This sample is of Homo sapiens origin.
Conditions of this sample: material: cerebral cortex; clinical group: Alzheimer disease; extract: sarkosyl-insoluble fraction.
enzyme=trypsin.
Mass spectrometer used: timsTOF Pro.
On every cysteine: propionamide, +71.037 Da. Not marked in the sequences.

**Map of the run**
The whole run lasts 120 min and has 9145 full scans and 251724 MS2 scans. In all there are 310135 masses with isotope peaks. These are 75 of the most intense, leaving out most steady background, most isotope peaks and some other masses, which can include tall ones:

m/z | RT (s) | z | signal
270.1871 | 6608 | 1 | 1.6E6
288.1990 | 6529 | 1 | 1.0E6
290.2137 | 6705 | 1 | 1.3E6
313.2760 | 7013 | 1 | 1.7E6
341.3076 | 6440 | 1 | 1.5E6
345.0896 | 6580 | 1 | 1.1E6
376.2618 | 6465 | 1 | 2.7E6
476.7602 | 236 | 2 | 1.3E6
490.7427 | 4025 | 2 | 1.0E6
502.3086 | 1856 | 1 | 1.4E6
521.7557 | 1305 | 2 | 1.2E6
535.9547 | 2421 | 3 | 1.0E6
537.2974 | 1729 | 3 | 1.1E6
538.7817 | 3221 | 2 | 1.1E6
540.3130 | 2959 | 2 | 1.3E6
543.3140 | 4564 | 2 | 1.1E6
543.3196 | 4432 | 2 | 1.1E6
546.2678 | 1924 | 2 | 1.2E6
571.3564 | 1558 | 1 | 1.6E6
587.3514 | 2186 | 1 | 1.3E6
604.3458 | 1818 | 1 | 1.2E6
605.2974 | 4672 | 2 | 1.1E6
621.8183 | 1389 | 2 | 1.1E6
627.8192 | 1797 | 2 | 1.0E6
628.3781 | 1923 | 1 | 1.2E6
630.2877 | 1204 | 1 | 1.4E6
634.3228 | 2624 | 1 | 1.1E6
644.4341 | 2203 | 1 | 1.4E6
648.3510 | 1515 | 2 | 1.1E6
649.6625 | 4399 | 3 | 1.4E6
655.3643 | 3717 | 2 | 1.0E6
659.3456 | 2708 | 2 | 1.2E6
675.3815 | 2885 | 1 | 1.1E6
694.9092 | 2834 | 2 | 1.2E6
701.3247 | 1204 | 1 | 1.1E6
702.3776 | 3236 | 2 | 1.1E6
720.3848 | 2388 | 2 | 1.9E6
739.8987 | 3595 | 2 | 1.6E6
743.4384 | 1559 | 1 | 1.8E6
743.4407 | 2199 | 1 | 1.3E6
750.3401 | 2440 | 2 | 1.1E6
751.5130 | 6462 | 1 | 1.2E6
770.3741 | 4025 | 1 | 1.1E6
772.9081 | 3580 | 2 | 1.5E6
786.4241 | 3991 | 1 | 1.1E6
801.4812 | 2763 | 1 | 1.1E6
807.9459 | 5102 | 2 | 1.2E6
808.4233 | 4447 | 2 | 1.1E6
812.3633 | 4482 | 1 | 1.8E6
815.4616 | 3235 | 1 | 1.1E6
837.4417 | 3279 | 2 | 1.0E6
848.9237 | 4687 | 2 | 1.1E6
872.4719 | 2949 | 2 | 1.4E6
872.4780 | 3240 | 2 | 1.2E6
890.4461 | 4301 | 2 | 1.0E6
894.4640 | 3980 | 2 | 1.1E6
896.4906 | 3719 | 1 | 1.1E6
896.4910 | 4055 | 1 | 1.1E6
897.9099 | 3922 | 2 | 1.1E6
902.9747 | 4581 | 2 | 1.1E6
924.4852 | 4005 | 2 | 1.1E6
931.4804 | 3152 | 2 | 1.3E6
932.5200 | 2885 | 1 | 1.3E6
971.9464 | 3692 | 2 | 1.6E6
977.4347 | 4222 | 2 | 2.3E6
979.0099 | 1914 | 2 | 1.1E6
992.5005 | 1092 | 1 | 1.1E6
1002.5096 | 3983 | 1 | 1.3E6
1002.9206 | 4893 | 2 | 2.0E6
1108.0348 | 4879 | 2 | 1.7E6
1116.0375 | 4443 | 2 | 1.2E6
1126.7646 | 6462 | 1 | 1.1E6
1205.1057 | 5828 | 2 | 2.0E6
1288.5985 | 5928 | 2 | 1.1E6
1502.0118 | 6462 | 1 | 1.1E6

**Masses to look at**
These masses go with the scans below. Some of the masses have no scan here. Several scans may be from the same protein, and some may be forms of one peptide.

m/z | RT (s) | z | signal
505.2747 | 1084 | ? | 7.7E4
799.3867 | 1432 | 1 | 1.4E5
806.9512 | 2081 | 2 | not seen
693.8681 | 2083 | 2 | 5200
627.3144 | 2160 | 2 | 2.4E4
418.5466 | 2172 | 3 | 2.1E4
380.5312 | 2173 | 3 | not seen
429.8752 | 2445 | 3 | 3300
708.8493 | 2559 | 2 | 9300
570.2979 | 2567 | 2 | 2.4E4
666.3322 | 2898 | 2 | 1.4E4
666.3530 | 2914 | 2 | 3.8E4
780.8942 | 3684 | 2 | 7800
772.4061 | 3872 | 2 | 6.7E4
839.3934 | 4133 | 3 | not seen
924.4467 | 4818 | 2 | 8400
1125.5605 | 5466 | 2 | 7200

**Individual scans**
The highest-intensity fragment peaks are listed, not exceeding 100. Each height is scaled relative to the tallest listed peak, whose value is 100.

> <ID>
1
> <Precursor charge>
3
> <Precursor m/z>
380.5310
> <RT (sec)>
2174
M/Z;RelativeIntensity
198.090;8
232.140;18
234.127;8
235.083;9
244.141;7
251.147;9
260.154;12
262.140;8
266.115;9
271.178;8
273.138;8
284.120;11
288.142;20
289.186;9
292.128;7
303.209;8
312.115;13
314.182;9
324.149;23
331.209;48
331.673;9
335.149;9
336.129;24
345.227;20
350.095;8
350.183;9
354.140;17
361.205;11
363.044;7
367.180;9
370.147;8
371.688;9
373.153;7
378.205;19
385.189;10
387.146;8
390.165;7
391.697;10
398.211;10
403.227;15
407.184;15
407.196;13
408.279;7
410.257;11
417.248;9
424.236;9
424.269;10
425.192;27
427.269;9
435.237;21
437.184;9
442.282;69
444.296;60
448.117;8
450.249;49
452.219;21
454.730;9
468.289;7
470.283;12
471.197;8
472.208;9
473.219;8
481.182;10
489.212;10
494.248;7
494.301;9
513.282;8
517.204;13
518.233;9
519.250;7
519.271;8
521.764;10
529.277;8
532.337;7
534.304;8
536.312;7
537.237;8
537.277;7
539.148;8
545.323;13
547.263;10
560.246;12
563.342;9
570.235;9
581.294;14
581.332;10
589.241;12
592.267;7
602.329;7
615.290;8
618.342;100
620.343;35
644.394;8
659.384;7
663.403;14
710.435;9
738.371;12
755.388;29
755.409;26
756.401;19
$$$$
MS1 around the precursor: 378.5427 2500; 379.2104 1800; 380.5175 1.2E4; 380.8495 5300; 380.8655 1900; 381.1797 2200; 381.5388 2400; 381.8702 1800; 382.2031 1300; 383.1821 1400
Assigned peaks: 232.140 (y2), 314.182 (y3-NH3), 331.209 (y3), 367.180 (b3-H2O), 378.205 (y6(2+)), 385.189 (b3), 407.184 (internal-TWH-H2O), 425.192 (internal-TWH), 427.269 (y4-NH3), 444.296 (y4), 454.730 (b7(2+)), 521.764 (y8(2+)), 618.342 (y5), 738.371 (y6-NH3), 755.388 (y6)
Rank 1: PTWHCIVGR
Confidence in the match: high
Lower-ranked matches: none

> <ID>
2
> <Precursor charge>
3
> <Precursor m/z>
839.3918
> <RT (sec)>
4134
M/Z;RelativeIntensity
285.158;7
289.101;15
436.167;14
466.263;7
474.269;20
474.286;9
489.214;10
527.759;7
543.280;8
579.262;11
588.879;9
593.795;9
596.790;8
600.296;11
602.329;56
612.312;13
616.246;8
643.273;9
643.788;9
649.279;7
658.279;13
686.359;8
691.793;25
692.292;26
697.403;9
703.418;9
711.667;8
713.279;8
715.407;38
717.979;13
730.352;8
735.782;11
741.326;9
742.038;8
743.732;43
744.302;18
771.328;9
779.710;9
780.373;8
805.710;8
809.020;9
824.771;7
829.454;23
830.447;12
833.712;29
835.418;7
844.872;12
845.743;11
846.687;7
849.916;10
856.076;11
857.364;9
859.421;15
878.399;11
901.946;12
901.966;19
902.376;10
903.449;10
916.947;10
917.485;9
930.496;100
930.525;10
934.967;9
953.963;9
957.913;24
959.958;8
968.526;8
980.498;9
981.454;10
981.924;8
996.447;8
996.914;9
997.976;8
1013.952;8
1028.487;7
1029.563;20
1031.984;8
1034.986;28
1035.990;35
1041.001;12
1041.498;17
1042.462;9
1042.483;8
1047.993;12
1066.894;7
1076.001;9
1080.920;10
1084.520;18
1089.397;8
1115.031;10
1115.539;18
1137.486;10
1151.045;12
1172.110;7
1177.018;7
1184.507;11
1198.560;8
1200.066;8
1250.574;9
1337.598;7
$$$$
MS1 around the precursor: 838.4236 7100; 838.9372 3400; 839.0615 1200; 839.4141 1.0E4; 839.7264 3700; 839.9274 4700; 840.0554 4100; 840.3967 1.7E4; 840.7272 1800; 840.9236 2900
Assigned peaks: 289.101 (b2), 436.167 (b3), 474.269 (y4), 489.214 (internal-CVTN), 593.795 (y10-NH3(2+)), 602.329 (y5), 697.403 (y6-H2O), 715.407 (y6), 735.782 (b11-NH3(2+)), 744.302 (b11(2+)), 829.454 (y7), 833.712 (p-NH3(3+)), 901.966 (y15(2+)), 930.496 (y8), 957.913 (b15(2+)), 1029.563 (y9), 1031.984 (y17-H2O(2+)), 1041.001 (y17(2+)), 1041.498 (y17(2+) M+1), 1184.507 (b9)
Rank 1: CNFYDNKDLECVTNLQEVAR
Confidence in the match: high
Lower-ranked matches: none

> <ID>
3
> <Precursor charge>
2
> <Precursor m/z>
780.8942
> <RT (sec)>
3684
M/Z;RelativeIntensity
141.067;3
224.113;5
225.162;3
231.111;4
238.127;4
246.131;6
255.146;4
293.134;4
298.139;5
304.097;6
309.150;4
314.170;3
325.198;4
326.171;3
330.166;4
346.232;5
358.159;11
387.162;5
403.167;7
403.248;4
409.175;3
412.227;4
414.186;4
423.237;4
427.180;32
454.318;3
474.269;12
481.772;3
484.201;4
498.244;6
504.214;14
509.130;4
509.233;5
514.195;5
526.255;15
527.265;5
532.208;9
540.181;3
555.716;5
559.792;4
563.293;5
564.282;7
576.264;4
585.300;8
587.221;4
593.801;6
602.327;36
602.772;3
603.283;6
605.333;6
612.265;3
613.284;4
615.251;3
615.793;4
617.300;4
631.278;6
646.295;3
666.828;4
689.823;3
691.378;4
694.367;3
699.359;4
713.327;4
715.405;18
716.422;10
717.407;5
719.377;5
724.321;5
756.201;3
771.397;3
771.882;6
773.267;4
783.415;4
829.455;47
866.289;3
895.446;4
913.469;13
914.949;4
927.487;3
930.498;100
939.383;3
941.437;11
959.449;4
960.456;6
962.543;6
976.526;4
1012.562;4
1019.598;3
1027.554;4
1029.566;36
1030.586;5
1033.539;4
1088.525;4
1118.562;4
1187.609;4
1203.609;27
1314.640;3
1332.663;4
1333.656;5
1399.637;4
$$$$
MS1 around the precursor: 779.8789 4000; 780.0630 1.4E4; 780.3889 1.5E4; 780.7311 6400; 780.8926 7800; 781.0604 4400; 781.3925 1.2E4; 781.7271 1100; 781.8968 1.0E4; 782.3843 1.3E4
Compared with scan 2, the neutral mass is about 955.38 Da lighter. Shared peaks include scan 2's y4, y5, y6, y7, y8 and y9.
Assigned peaks: 304.097 (internal-EC), 330.166 (a3), 358.159 (b3), 403.167 (internal-ECV), 474.269 (y4), 504.214 (a4), 514.195 (b4-H2O), 532.208 (b4), 585.300 (y5-NH3), 593.801 (y10-NH3(2+)), 602.327 (y5), 603.283 (a5), 631.278 (b5), 666.828 (y11(2+)), 715.405 (y6), 771.882 (p-H2O(2+)), 829.455 (y7), 913.469 (y8-NH3), 930.498 (y8), 941.437 (b8-H2O), 959.449 (b8), 1012.562 (y9-NH3), 1029.566 (y9), 1203.609 (y10), 1314.640 (y11-H2O), 1332.663 (y11), 1333.656 (y11 M+1)
Rank 1: DLECVTNLQEVAR
Confidence in the match: high
Lower-ranked matches: none

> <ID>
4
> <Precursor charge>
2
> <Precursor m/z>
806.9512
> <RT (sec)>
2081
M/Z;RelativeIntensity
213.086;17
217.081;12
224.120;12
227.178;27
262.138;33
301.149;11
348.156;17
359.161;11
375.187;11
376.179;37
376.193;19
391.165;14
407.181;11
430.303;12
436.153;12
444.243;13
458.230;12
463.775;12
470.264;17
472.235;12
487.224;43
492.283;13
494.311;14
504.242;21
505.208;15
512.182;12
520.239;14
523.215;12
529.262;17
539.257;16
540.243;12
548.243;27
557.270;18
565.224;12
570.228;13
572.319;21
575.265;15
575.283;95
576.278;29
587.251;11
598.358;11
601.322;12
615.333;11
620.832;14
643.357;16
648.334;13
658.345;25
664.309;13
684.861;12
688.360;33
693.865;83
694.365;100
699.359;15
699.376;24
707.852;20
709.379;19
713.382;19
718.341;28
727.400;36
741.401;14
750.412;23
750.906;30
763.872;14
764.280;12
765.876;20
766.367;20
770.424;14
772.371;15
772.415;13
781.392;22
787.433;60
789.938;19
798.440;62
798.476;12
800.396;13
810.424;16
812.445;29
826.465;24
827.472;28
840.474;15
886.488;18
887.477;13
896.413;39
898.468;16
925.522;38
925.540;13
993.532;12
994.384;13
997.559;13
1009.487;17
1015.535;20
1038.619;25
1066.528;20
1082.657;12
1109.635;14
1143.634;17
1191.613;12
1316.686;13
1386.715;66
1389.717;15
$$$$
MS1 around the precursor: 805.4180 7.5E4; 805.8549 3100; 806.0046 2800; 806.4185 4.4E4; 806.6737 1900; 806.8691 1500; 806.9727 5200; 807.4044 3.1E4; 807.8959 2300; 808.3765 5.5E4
Assigned peaks: 227.178 (b2), 262.138 (y2), 301.149 (internal-GDK), 359.161 (y3-NH3), 376.179 (y3), 470.264 (b5), 487.224 (y4-NH3), 504.242 (y4), 557.270 (y5-H2O), 572.319 (y10(2+)), 575.283 (y5), 598.358 (b6), 620.832 (y11-H2O(2+)), 658.345 (y12(2+)), 684.861 (y13-H2O(2+)), 688.360 (y6), 693.865 (y13(2+)), 694.365 (y13(2+) M+1), 709.379 (b7-H2O), 727.400 (b7), 741.401 (y14-H2O(2+)), 750.412 (y14(2+)), 787.433 (y7), 798.440 (p-NH3(2+)), 798.476 (a8), 826.465 (b8), 886.488 (y8), 925.540 (b9), 1015.535 (y9), 1038.619 (b10), 1109.635 (b11), 1143.634 (y10), 1386.715 (y13)
Rank 1: IIAGDKEVVIAQNDK
Confidence in the match: high
Lower-ranked matches: none

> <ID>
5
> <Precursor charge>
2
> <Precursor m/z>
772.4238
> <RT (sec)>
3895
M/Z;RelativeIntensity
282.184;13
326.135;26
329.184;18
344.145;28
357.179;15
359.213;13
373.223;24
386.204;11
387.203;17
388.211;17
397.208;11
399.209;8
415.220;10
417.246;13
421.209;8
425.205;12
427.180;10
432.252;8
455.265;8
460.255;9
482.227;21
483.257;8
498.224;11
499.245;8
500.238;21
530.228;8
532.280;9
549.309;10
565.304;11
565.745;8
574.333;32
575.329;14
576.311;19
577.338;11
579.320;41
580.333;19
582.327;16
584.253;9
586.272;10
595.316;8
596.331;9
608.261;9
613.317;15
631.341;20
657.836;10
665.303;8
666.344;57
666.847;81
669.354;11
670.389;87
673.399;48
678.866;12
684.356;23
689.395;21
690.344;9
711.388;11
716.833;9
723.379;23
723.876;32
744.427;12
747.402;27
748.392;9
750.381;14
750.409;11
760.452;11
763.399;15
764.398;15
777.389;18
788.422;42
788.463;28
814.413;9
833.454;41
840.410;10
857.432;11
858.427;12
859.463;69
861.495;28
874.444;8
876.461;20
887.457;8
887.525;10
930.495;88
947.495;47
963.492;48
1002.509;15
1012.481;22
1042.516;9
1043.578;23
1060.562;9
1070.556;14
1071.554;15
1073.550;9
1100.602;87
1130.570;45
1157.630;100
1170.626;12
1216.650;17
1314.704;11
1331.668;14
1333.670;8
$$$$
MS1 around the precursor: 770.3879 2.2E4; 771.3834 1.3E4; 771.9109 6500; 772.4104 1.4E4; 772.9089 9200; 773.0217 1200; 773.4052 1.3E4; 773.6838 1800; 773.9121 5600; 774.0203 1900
Assigned peaks: 359.213 (a3), 373.223 (y3), 387.203 (b3), 460.255 (y4), 579.320 (y10(2+)), 657.836 (y11-NH3(2+)), 666.344 (y11(2+)), 666.847 (y11(2+) M+1), 670.389 (y6), 711.388 (b6), 833.454 (y7), 857.432 (b7-NH3), 874.444 (b7), 947.495 (y8), 1060.562 (y9), 1157.630 (y10), 1331.668 (y11)
Rank 1: VLCPINYPLSPTR
Confidence in the match: high
Lower-ranked matches: none
Apparently also in the isolation window: EVDVGLAADVGTLQR/2 at m/z 771.91, with 344.145 (b3), 500.238 (b5), 574.333 (y5), 613.317 (b6), 673.399 (y6), 684.356 (b7), 788.422 (y7), 859.463 (y8), 930.495 (y9), 1100.602 (y11), 1314.704 (y13)

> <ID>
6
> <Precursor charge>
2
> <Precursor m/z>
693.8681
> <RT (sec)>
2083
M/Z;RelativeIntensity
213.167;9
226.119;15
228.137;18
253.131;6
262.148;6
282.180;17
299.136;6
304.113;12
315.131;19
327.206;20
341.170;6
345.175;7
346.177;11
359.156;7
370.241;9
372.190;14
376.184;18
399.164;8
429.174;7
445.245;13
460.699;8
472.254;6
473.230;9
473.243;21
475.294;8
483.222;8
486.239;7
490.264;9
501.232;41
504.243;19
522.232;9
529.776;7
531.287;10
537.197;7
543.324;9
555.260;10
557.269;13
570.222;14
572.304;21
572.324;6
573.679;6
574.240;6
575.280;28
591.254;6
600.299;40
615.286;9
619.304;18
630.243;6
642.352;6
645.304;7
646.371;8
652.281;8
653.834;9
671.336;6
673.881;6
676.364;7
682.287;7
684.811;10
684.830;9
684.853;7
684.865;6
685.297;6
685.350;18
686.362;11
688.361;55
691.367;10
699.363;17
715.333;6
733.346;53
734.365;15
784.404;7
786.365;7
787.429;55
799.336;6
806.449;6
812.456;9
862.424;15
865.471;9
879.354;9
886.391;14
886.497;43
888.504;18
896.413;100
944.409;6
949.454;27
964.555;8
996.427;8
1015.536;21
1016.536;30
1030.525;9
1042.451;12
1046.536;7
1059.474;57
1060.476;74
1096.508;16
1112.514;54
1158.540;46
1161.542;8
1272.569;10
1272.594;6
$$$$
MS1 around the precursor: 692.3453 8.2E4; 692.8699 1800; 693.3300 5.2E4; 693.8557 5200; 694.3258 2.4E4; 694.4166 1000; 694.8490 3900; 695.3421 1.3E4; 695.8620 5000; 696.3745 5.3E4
Compared with scan 4, the neutral mass is about 226.17 Da lighter. Shared peaks include that scan's y3, y4, y5, y6, y7, y8, y9 and y10(2+). Shifted by that mass: that scan's b6 to 372.190 (b4 here), b7 to 501.232 (b5 here), b8 to 600.299 (b6 here), b9 to 699.363 (b7 here), b10 to 812.456 (b8 here).
Assigned peaks: 359.156 (y3-NH3), 372.190 (b4), 376.184 (y3), 429.174 (internal-AQND), 483.222 (b5-H2O), 486.239 (y4-H2O), 501.232 (b5), 504.243 (y4), 557.269 (y5-H2O), 572.304 (a6), 572.324 (y10(2+)), 575.280 (y5), 600.299 (b6), 671.336 (y6-NH3), 684.865 (p-H2O(2+)), 685.350 (p-NH3(2+)), 688.361 (y6), 699.363 (b7), 787.429 (y7), 812.456 (b8), 865.471 (b9-H2O), 886.497 (y8), 1015.536 (y9)
Rank 1: AGDKEVVIAQNDK
Confidence in the match: high
Lower-ranked matches: none

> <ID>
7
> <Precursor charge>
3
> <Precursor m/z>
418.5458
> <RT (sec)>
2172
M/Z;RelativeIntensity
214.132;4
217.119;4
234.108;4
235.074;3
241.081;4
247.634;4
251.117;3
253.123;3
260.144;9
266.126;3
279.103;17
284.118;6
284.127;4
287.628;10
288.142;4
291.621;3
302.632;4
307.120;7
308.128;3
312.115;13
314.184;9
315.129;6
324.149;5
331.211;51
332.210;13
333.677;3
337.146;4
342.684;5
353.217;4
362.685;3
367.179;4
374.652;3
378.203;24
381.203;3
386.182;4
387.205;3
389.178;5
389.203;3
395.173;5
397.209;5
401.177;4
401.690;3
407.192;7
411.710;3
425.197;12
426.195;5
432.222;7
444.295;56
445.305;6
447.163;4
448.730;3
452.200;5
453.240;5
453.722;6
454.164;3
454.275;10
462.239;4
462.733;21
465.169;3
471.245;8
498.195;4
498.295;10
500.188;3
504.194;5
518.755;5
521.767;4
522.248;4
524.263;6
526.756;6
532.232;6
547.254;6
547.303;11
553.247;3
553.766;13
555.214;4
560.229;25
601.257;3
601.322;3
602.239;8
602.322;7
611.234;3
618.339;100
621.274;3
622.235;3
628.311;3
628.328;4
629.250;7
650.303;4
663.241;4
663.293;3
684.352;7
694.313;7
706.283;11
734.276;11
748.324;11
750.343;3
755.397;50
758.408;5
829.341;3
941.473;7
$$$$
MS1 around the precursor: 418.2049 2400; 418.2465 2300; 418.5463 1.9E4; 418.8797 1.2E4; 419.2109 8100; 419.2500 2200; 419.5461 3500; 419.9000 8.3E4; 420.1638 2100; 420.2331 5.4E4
Compared with scan 1, the neutral mass is about 114.04 Da heavier. Shared peaks include scan 1's y3, y4, y5, y6, y6(2+) and y8(2+).
Assigned peaks: 214.132 (y2-H2O), 314.184 (y3-NH3), 331.211 (y3), 378.203 (y6(2+)), 387.205 (internal-CIV), 425.197 (internal-TWH), 444.295 (y4), 462.733 (y7-NH3(2+)), 471.245 (y7(2+)), 498.195 (internal-WHC), 521.767 (y8(2+)), 522.248 (internal-PTWH), 524.263 (internal-HCIV), 601.322 (y5-NH3), 618.339 (y5), 755.397 (y6), 941.473 (y7)
Rank 1: NPTWHCIVGR
Confidence in the match: high
Lower-ranked matches: none

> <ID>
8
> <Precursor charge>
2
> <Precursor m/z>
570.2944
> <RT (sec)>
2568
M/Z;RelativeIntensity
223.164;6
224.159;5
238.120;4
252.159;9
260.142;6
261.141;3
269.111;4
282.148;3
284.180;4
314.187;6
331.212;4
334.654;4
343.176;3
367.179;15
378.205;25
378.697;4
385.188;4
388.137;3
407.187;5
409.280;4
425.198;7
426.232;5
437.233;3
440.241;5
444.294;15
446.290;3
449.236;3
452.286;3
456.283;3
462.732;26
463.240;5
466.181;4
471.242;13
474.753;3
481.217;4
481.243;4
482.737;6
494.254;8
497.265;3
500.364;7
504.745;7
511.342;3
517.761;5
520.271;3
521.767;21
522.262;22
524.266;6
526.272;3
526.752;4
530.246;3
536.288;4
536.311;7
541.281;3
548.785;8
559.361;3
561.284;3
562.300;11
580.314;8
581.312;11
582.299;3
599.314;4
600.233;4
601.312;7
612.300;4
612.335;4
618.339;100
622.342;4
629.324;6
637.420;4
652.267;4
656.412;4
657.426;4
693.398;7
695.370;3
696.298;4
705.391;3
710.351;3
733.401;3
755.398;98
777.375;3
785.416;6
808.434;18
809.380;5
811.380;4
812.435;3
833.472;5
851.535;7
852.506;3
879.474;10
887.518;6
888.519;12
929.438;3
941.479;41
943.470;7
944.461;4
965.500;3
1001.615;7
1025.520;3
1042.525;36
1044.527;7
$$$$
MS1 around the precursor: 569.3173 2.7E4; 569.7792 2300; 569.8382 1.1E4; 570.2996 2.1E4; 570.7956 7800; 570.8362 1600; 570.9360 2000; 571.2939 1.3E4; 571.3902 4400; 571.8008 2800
The same neutral mass as scan 1, at another charge, but 7 min later. Shared peaks include scan 1's b3, y3, y4, y5, y6, y6(2+) and y8(2+).
Assigned peaks: 314.187 (y3-NH3), 331.212 (y3), 367.179 (b3-H2O), 378.205 (y6(2+)), 385.188 (b3), 425.198 (internal-HCI), 444.294 (y4), 462.732 (y7-NH3(2+)), 471.242 (y7(2+)), 521.767 (y8(2+)), 524.266 (internal-HCIV), 561.284 (p-H2O(2+)), 601.312 (y5-NH3), 618.339 (y5), 696.298 (b5), 755.398 (y6), 809.380 (b6), 941.479 (y7), 1042.525 (y8)
Rank 1: PTWHCIVGR
Confidence in the match: high
Lower-ranked matches: none

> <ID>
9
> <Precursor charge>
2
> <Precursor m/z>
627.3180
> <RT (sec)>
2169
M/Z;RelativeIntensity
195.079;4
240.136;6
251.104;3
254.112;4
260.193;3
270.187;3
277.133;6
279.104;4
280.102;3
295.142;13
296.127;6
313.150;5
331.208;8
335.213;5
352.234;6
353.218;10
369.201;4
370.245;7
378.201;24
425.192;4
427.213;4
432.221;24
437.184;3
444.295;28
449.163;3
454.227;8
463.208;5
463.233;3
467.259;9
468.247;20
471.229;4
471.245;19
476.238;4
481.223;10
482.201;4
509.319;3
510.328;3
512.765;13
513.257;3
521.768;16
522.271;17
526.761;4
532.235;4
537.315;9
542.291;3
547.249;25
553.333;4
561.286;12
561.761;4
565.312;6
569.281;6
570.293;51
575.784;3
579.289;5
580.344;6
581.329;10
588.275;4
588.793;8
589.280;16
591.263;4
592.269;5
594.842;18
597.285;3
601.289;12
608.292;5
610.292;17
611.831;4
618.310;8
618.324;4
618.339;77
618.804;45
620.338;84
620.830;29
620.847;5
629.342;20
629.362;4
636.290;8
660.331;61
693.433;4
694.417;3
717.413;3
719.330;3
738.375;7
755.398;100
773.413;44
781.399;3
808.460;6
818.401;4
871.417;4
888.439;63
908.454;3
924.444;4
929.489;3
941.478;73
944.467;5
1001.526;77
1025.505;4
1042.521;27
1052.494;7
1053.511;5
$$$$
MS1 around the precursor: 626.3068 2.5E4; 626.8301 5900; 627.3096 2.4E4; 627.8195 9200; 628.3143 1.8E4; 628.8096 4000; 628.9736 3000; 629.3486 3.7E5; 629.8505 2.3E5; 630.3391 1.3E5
The same neutral mass as scan 7, at another charge and at about the same time. Shared peaks include scan 7's y3, y4, y5, y6, y6(2+), y7, y7(2+) and y8(2+).
Assigned peaks: 195.079 (b2-NH3), 295.142 (b3-H2O), 296.127 (b3-NH3), 313.150 (b3), 331.208 (y3), 378.201 (y6(2+)), 425.192 (internal-TWH), 444.295 (y4), 471.245 (y7(2+)), 481.223 (b4-H2O), 482.201 (b4-NH3), 512.765 (y8-H2O(2+)), 513.257 (y8-NH3(2+)), 521.768 (y8(2+)), 522.271 (y8(2+) M+1), 561.286 (y9-H2O(2+)), 570.293 (y9(2+)), 608.292 (a5), 618.310 (p-H2O(2+)), 618.339 (y5), 618.804 (p-NH3(2+)), 636.290 (b5), 738.375 (y6-NH3), 755.398 (y6), 924.444 (y7-NH3), 941.478 (y7), 1025.505 (y8-NH3), 1042.521 (y8)
Rank 1: NPTWHCIVGR
Confidence in the match: high
Lower-ranked matches: none

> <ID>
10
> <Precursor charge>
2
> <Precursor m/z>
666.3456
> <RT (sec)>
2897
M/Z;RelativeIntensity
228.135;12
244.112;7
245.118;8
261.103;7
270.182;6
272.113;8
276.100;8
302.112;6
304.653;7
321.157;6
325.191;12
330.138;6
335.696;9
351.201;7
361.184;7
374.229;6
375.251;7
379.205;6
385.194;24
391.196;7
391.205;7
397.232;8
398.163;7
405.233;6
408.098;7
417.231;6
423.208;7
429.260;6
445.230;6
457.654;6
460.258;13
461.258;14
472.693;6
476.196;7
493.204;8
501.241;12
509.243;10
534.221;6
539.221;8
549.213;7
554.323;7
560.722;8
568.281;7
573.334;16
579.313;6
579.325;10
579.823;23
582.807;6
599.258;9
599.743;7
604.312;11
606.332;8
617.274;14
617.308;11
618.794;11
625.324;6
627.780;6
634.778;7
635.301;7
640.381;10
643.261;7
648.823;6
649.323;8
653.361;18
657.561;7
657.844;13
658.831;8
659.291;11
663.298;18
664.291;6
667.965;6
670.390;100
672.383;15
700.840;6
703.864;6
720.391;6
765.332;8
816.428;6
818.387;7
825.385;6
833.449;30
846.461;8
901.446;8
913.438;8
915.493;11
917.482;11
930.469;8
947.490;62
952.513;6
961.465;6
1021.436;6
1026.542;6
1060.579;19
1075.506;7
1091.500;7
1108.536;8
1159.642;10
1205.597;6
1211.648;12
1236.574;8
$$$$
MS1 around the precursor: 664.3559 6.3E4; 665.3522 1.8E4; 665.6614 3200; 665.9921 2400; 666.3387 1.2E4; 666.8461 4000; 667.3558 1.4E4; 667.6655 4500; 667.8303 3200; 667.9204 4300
Against scan 5, the neutral mass is about 212.16 Da lighter. Recurring here: that scan's y4, y6, y7, y8, y9 and y10(2+).
Assigned peaks: 244.112 (a2), 335.696 (y6(2+)), 385.194 (b3), 391.196 (internal-INY), 417.231 (y7(2+)), 460.258 (y4), 573.334 (y5), 579.325 (y10(2+)), 653.361 (y6-NH3), 670.390 (y6), 816.428 (y7-NH3), 833.449 (y7), 930.469 (y8-NH3), 947.490 (y8), 1060.579 (y9)
Rank 1: CPINYPLSPTR
Confidence in the match: high
Lower-ranked matches: none

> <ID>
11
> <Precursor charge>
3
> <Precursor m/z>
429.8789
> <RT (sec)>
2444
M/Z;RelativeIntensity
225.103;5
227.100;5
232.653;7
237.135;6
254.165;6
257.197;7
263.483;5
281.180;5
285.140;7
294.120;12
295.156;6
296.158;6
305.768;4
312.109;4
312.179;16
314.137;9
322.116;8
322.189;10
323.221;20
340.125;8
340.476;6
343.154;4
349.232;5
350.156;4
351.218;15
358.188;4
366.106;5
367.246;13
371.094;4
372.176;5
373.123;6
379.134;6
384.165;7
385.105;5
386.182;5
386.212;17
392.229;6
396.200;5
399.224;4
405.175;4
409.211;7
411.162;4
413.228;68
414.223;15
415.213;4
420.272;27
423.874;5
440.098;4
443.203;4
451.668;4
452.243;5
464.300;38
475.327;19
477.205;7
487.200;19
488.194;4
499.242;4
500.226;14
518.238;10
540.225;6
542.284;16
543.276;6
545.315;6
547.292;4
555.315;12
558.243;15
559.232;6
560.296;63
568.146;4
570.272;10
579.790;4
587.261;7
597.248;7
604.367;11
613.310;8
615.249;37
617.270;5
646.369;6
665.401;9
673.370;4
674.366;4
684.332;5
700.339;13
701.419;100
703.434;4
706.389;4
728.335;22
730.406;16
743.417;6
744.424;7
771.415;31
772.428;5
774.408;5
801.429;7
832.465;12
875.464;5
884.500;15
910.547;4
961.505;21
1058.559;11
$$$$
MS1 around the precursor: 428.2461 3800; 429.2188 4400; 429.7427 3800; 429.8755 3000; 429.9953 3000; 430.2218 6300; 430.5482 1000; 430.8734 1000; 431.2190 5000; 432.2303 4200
Assigned peaks: 295.156 (y2-NH3), 312.179 (y2), 322.116 (b3-H2O), 340.125 (b3), 386.182 (internal-FTH), 396.200 (y3-NH3), 413.228 (y3), 423.874 (p-H2O(3+)), 443.203 (internal-SHFA), 487.200 (b4), 540.225 (b5-H2O), 542.284 (y4-H2O), 543.276 (y9(2+)), 560.296 (y4), 587.261 (a6), 597.248 (b6-H2O), 615.249 (b6), 673.370 (y5), 700.339 (a7), 728.335 (b7), 730.406 (y6), 801.429 (y7)
Rank 1: DSHFAGLFTHR
Confidence in the match: high
Lower-ranked matches: none

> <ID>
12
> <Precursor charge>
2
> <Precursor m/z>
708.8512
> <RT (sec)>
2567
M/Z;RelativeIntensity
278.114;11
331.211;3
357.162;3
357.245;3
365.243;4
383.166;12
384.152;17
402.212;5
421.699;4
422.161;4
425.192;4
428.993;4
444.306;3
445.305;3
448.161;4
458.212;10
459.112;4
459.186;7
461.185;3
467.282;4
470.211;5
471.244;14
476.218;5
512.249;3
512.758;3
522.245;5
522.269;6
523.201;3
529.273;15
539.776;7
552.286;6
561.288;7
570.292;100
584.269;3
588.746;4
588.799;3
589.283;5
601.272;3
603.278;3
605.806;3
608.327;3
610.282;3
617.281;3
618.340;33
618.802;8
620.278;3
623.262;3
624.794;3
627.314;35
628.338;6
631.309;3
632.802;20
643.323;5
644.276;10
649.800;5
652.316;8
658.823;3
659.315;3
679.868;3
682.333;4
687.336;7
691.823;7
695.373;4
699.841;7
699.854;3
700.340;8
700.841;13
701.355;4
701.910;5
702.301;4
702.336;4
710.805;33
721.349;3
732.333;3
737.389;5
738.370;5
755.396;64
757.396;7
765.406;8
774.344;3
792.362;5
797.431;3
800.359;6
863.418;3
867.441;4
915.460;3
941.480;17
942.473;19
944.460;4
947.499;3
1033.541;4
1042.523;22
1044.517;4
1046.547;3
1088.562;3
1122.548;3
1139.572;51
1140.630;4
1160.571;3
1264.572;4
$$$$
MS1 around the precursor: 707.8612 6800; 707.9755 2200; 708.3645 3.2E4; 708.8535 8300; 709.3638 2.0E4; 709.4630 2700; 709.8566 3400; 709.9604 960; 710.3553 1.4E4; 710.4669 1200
Relative to scan 9, this peptide measures about 163.07 Da heavier. The peaks in common include that scan's y3, y5, y6, y7, y7(2+), y8 and y9(2+). Shifted by that mass: scan 9's b3 to 476.218 (b4 here).
Assigned peaks: 278.114 (b2), 331.211 (y3), 357.162 (b3-H2O), 425.192 (internal-TWH), 458.212 (b4-H2O), 459.186 (b4-NH3), 471.244 (y7(2+)), 476.218 (b4), 512.758 (y8-H2O(2+)), 522.245 (internal-PTWH), 561.288 (y9-H2O(2+)), 570.292 (y9(2+)), 584.269 (b9-H2O(2+)), 618.340 (y5), 618.802 (y10-NH3(2+)), 627.314 (y10(2+)), 644.276 (b5-H2O), 699.841 (p-H2O(2+)), 700.340 (p-NH3(2+)), 738.370 (y6-NH3), 755.396 (y6), 941.480 (y7), 1042.523 (y8), 1122.548 (y9-NH3), 1139.572 (y9)
Rank 1: YNPTWHCIVGR
Confidence in the match: high
Lower-ranked matches: none

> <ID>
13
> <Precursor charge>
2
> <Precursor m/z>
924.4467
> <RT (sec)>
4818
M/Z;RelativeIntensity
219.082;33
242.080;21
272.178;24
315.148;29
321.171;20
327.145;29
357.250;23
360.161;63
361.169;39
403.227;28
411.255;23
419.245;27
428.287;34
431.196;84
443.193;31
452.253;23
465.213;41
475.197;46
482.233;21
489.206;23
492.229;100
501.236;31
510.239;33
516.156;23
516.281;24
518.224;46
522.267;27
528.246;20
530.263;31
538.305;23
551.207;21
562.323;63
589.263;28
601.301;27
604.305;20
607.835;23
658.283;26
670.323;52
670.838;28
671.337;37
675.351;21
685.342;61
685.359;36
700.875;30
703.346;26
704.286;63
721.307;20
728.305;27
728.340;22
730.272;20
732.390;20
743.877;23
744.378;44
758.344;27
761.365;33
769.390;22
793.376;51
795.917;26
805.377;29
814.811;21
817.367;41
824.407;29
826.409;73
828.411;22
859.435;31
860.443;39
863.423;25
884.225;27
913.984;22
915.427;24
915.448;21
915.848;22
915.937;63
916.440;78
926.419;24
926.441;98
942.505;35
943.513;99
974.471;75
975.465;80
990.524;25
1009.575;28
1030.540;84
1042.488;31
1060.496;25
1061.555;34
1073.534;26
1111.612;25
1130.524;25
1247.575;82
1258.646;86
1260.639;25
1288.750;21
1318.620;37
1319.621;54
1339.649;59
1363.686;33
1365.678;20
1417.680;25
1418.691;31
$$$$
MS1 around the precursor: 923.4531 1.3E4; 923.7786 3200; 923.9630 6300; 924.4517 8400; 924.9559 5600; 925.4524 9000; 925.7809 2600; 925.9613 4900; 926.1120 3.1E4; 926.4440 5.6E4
Assigned peaks: 219.082 (a2), 360.161 (b3), 431.196 (b4), 530.263 (b5), 601.301 (b6), 859.435 (y6), 915.427 (p-H2O(2+)), 915.937 (p-NH3(2+)), 916.440 (p-NH3(2+) M+1), 974.471 (y7), 1073.534 (y8), 1247.575 (y9), 1318.620 (y10), 1319.621 (y10 M+1), 1417.680 (y11), 1418.691 (y11 M+1)
Rank 1: DMLAVACVN(+0.98)QWEQLR
Confidence in the match: fairly high
Lower-ranked matches: none

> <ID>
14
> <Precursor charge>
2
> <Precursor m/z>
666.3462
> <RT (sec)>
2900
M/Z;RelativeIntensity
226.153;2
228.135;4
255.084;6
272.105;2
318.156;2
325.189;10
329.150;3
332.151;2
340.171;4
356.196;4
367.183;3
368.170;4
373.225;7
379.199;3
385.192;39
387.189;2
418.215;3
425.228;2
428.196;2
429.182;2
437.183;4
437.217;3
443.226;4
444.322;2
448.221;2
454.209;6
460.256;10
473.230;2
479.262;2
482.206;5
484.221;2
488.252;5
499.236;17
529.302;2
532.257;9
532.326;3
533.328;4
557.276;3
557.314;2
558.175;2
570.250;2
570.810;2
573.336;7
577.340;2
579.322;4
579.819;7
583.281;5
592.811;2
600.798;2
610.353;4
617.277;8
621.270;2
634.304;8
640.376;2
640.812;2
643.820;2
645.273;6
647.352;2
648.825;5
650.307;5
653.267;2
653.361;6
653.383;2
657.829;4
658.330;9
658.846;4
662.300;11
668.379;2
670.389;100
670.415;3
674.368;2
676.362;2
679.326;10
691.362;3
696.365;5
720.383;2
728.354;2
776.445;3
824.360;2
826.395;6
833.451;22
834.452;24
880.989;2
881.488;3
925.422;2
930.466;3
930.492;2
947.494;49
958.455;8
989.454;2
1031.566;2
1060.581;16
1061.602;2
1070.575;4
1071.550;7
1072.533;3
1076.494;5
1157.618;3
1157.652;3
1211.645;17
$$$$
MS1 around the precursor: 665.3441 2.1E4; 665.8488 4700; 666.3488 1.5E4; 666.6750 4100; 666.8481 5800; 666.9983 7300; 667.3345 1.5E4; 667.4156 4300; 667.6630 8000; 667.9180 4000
Same precursor as scan 10 and at about the same time. Recurring here: scan 10's b3, y4, y5, y6, y7, y8, y9 and y10(2+).
Assigned peaks: 228.135 (internal-IN), 272.105 (b2), 325.189 (internal-PIN), 356.196 (y3-NH3), 367.183 (b3-H2O), 373.225 (y3), 385.192 (b3), 443.226 (y4-NH3), 460.256 (y4), 482.206 (b4-NH3), 488.252 (internal-PINY), 499.236 (b4), 570.810 (y10-NH3(2+)), 573.336 (y5), 579.322 (y10(2+)), 634.304 (a5), 645.273 (b5-NH3), 653.361 (y6-NH3), 657.829 (p-NH3(2+)), 662.300 (b5), 670.389 (y6), 833.451 (y7), 834.452 (y7 M+1), 930.466 (y8-NH3), 947.494 (y8), 1060.581 (y9), 1157.618 (y10)
Rank 1: CPINYPLSPTR
Confidence in the match: high
Lower-ranked matches: none

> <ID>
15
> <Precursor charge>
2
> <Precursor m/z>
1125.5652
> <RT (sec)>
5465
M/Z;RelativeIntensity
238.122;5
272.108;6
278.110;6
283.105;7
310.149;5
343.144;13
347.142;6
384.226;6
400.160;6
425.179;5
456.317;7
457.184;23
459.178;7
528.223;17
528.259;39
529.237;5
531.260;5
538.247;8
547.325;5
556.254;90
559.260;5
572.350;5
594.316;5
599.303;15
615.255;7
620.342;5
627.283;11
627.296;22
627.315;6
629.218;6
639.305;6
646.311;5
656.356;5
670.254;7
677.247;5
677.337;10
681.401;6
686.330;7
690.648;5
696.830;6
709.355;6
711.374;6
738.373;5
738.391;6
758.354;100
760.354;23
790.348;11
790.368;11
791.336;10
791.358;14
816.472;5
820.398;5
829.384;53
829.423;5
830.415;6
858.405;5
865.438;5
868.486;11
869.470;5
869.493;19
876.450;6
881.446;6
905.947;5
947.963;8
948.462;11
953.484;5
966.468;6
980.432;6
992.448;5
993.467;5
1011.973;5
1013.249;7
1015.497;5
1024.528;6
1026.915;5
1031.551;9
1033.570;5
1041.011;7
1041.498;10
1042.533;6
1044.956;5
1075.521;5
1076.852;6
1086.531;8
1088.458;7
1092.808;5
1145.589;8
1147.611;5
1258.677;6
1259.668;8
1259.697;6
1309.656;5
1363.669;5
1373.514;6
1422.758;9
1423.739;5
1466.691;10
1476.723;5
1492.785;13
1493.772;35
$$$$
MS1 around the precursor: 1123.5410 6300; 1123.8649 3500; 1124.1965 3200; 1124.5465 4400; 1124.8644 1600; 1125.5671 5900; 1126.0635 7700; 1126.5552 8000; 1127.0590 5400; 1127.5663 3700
Assigned peaks: 343.144 (internal-APC), 384.226 (b4), 457.184 (internal-PCAGG), 556.254 (internal-PCAGGV), 738.373 (b8-NH3), 758.354 (y8), 829.384 (y9), 868.486 (b9), 992.448 (y10), 1031.551 (b10), 1145.589 (b11), 1258.677 (b12), 1492.785 (b14)
Rank 1: IVGNSGLNIYNLYAPCAGGVPS
Confidence in the match: fairly high
Lower-ranked matches: none

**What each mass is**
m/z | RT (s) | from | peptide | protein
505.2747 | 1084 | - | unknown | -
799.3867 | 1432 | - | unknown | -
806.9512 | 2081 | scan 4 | IIAGDKEVVIAQNDK | SEC31A
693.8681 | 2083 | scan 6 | AGDKEVVIAQNDK | SEC31A
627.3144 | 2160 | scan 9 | NPTWHCIVGR | DYNLL1 (or a close relative)
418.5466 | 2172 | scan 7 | NPTWHCIVGR | DYNLL1 (or a close relative)
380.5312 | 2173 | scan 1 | PTWHCIVGR | DYNLL1 (or a close relative)
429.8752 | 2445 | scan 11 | DSHFAGLFTHR | TRIM47
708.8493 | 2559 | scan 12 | YNPTWHCIVGR | DYNLL1 (or a close relative)
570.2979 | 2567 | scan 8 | PTWHCIVGR | DYNLL1 (or a close relative)
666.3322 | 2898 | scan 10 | CPINYPLSPTR | TRIM47
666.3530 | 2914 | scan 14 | CPINYPLSPTR | TRIM47
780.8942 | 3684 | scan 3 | DLECVTNLQEVAR | CTSA
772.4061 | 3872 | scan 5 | VLCPINYPLSPTR | TRIM47
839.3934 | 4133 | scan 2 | CNFYDNKDLECVTNLQEVAR | CTSA
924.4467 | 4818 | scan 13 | DMLAVACVN(+0.98)QWEQLR | TRIM47
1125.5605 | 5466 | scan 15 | IVGNSGLNIYNLYAPCAGGVPS | CTSA

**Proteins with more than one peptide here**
- Scans 1, 7, 8, 9 and 12: 3 peptides of Dynein light chain 1, cytoplasmic (DYNLL1, P63167). These scans cover residues 50-60 of its 89 residues. Each could also come from a close relative.
- Scans 2, 3 and 15: 3 peptides of Lysosomal protective protein (CTSA, P10619). These scans cover residues 246-287 of its 480 residues.
- Scans 4 and 6: 2 peptides of Protein transport protein Sec31A (SEC31A, O94979). These scans cover residues 106-120 of its 1220 residues.
- Scans 5, 10, 11, 13 and 14: 4 peptides of E3 ubiquitin-protein ligase TRIM47 (TRIM47, Q96LD4). These scans cover residues 371-385, 452-464 and 598-608 of its 638 residues.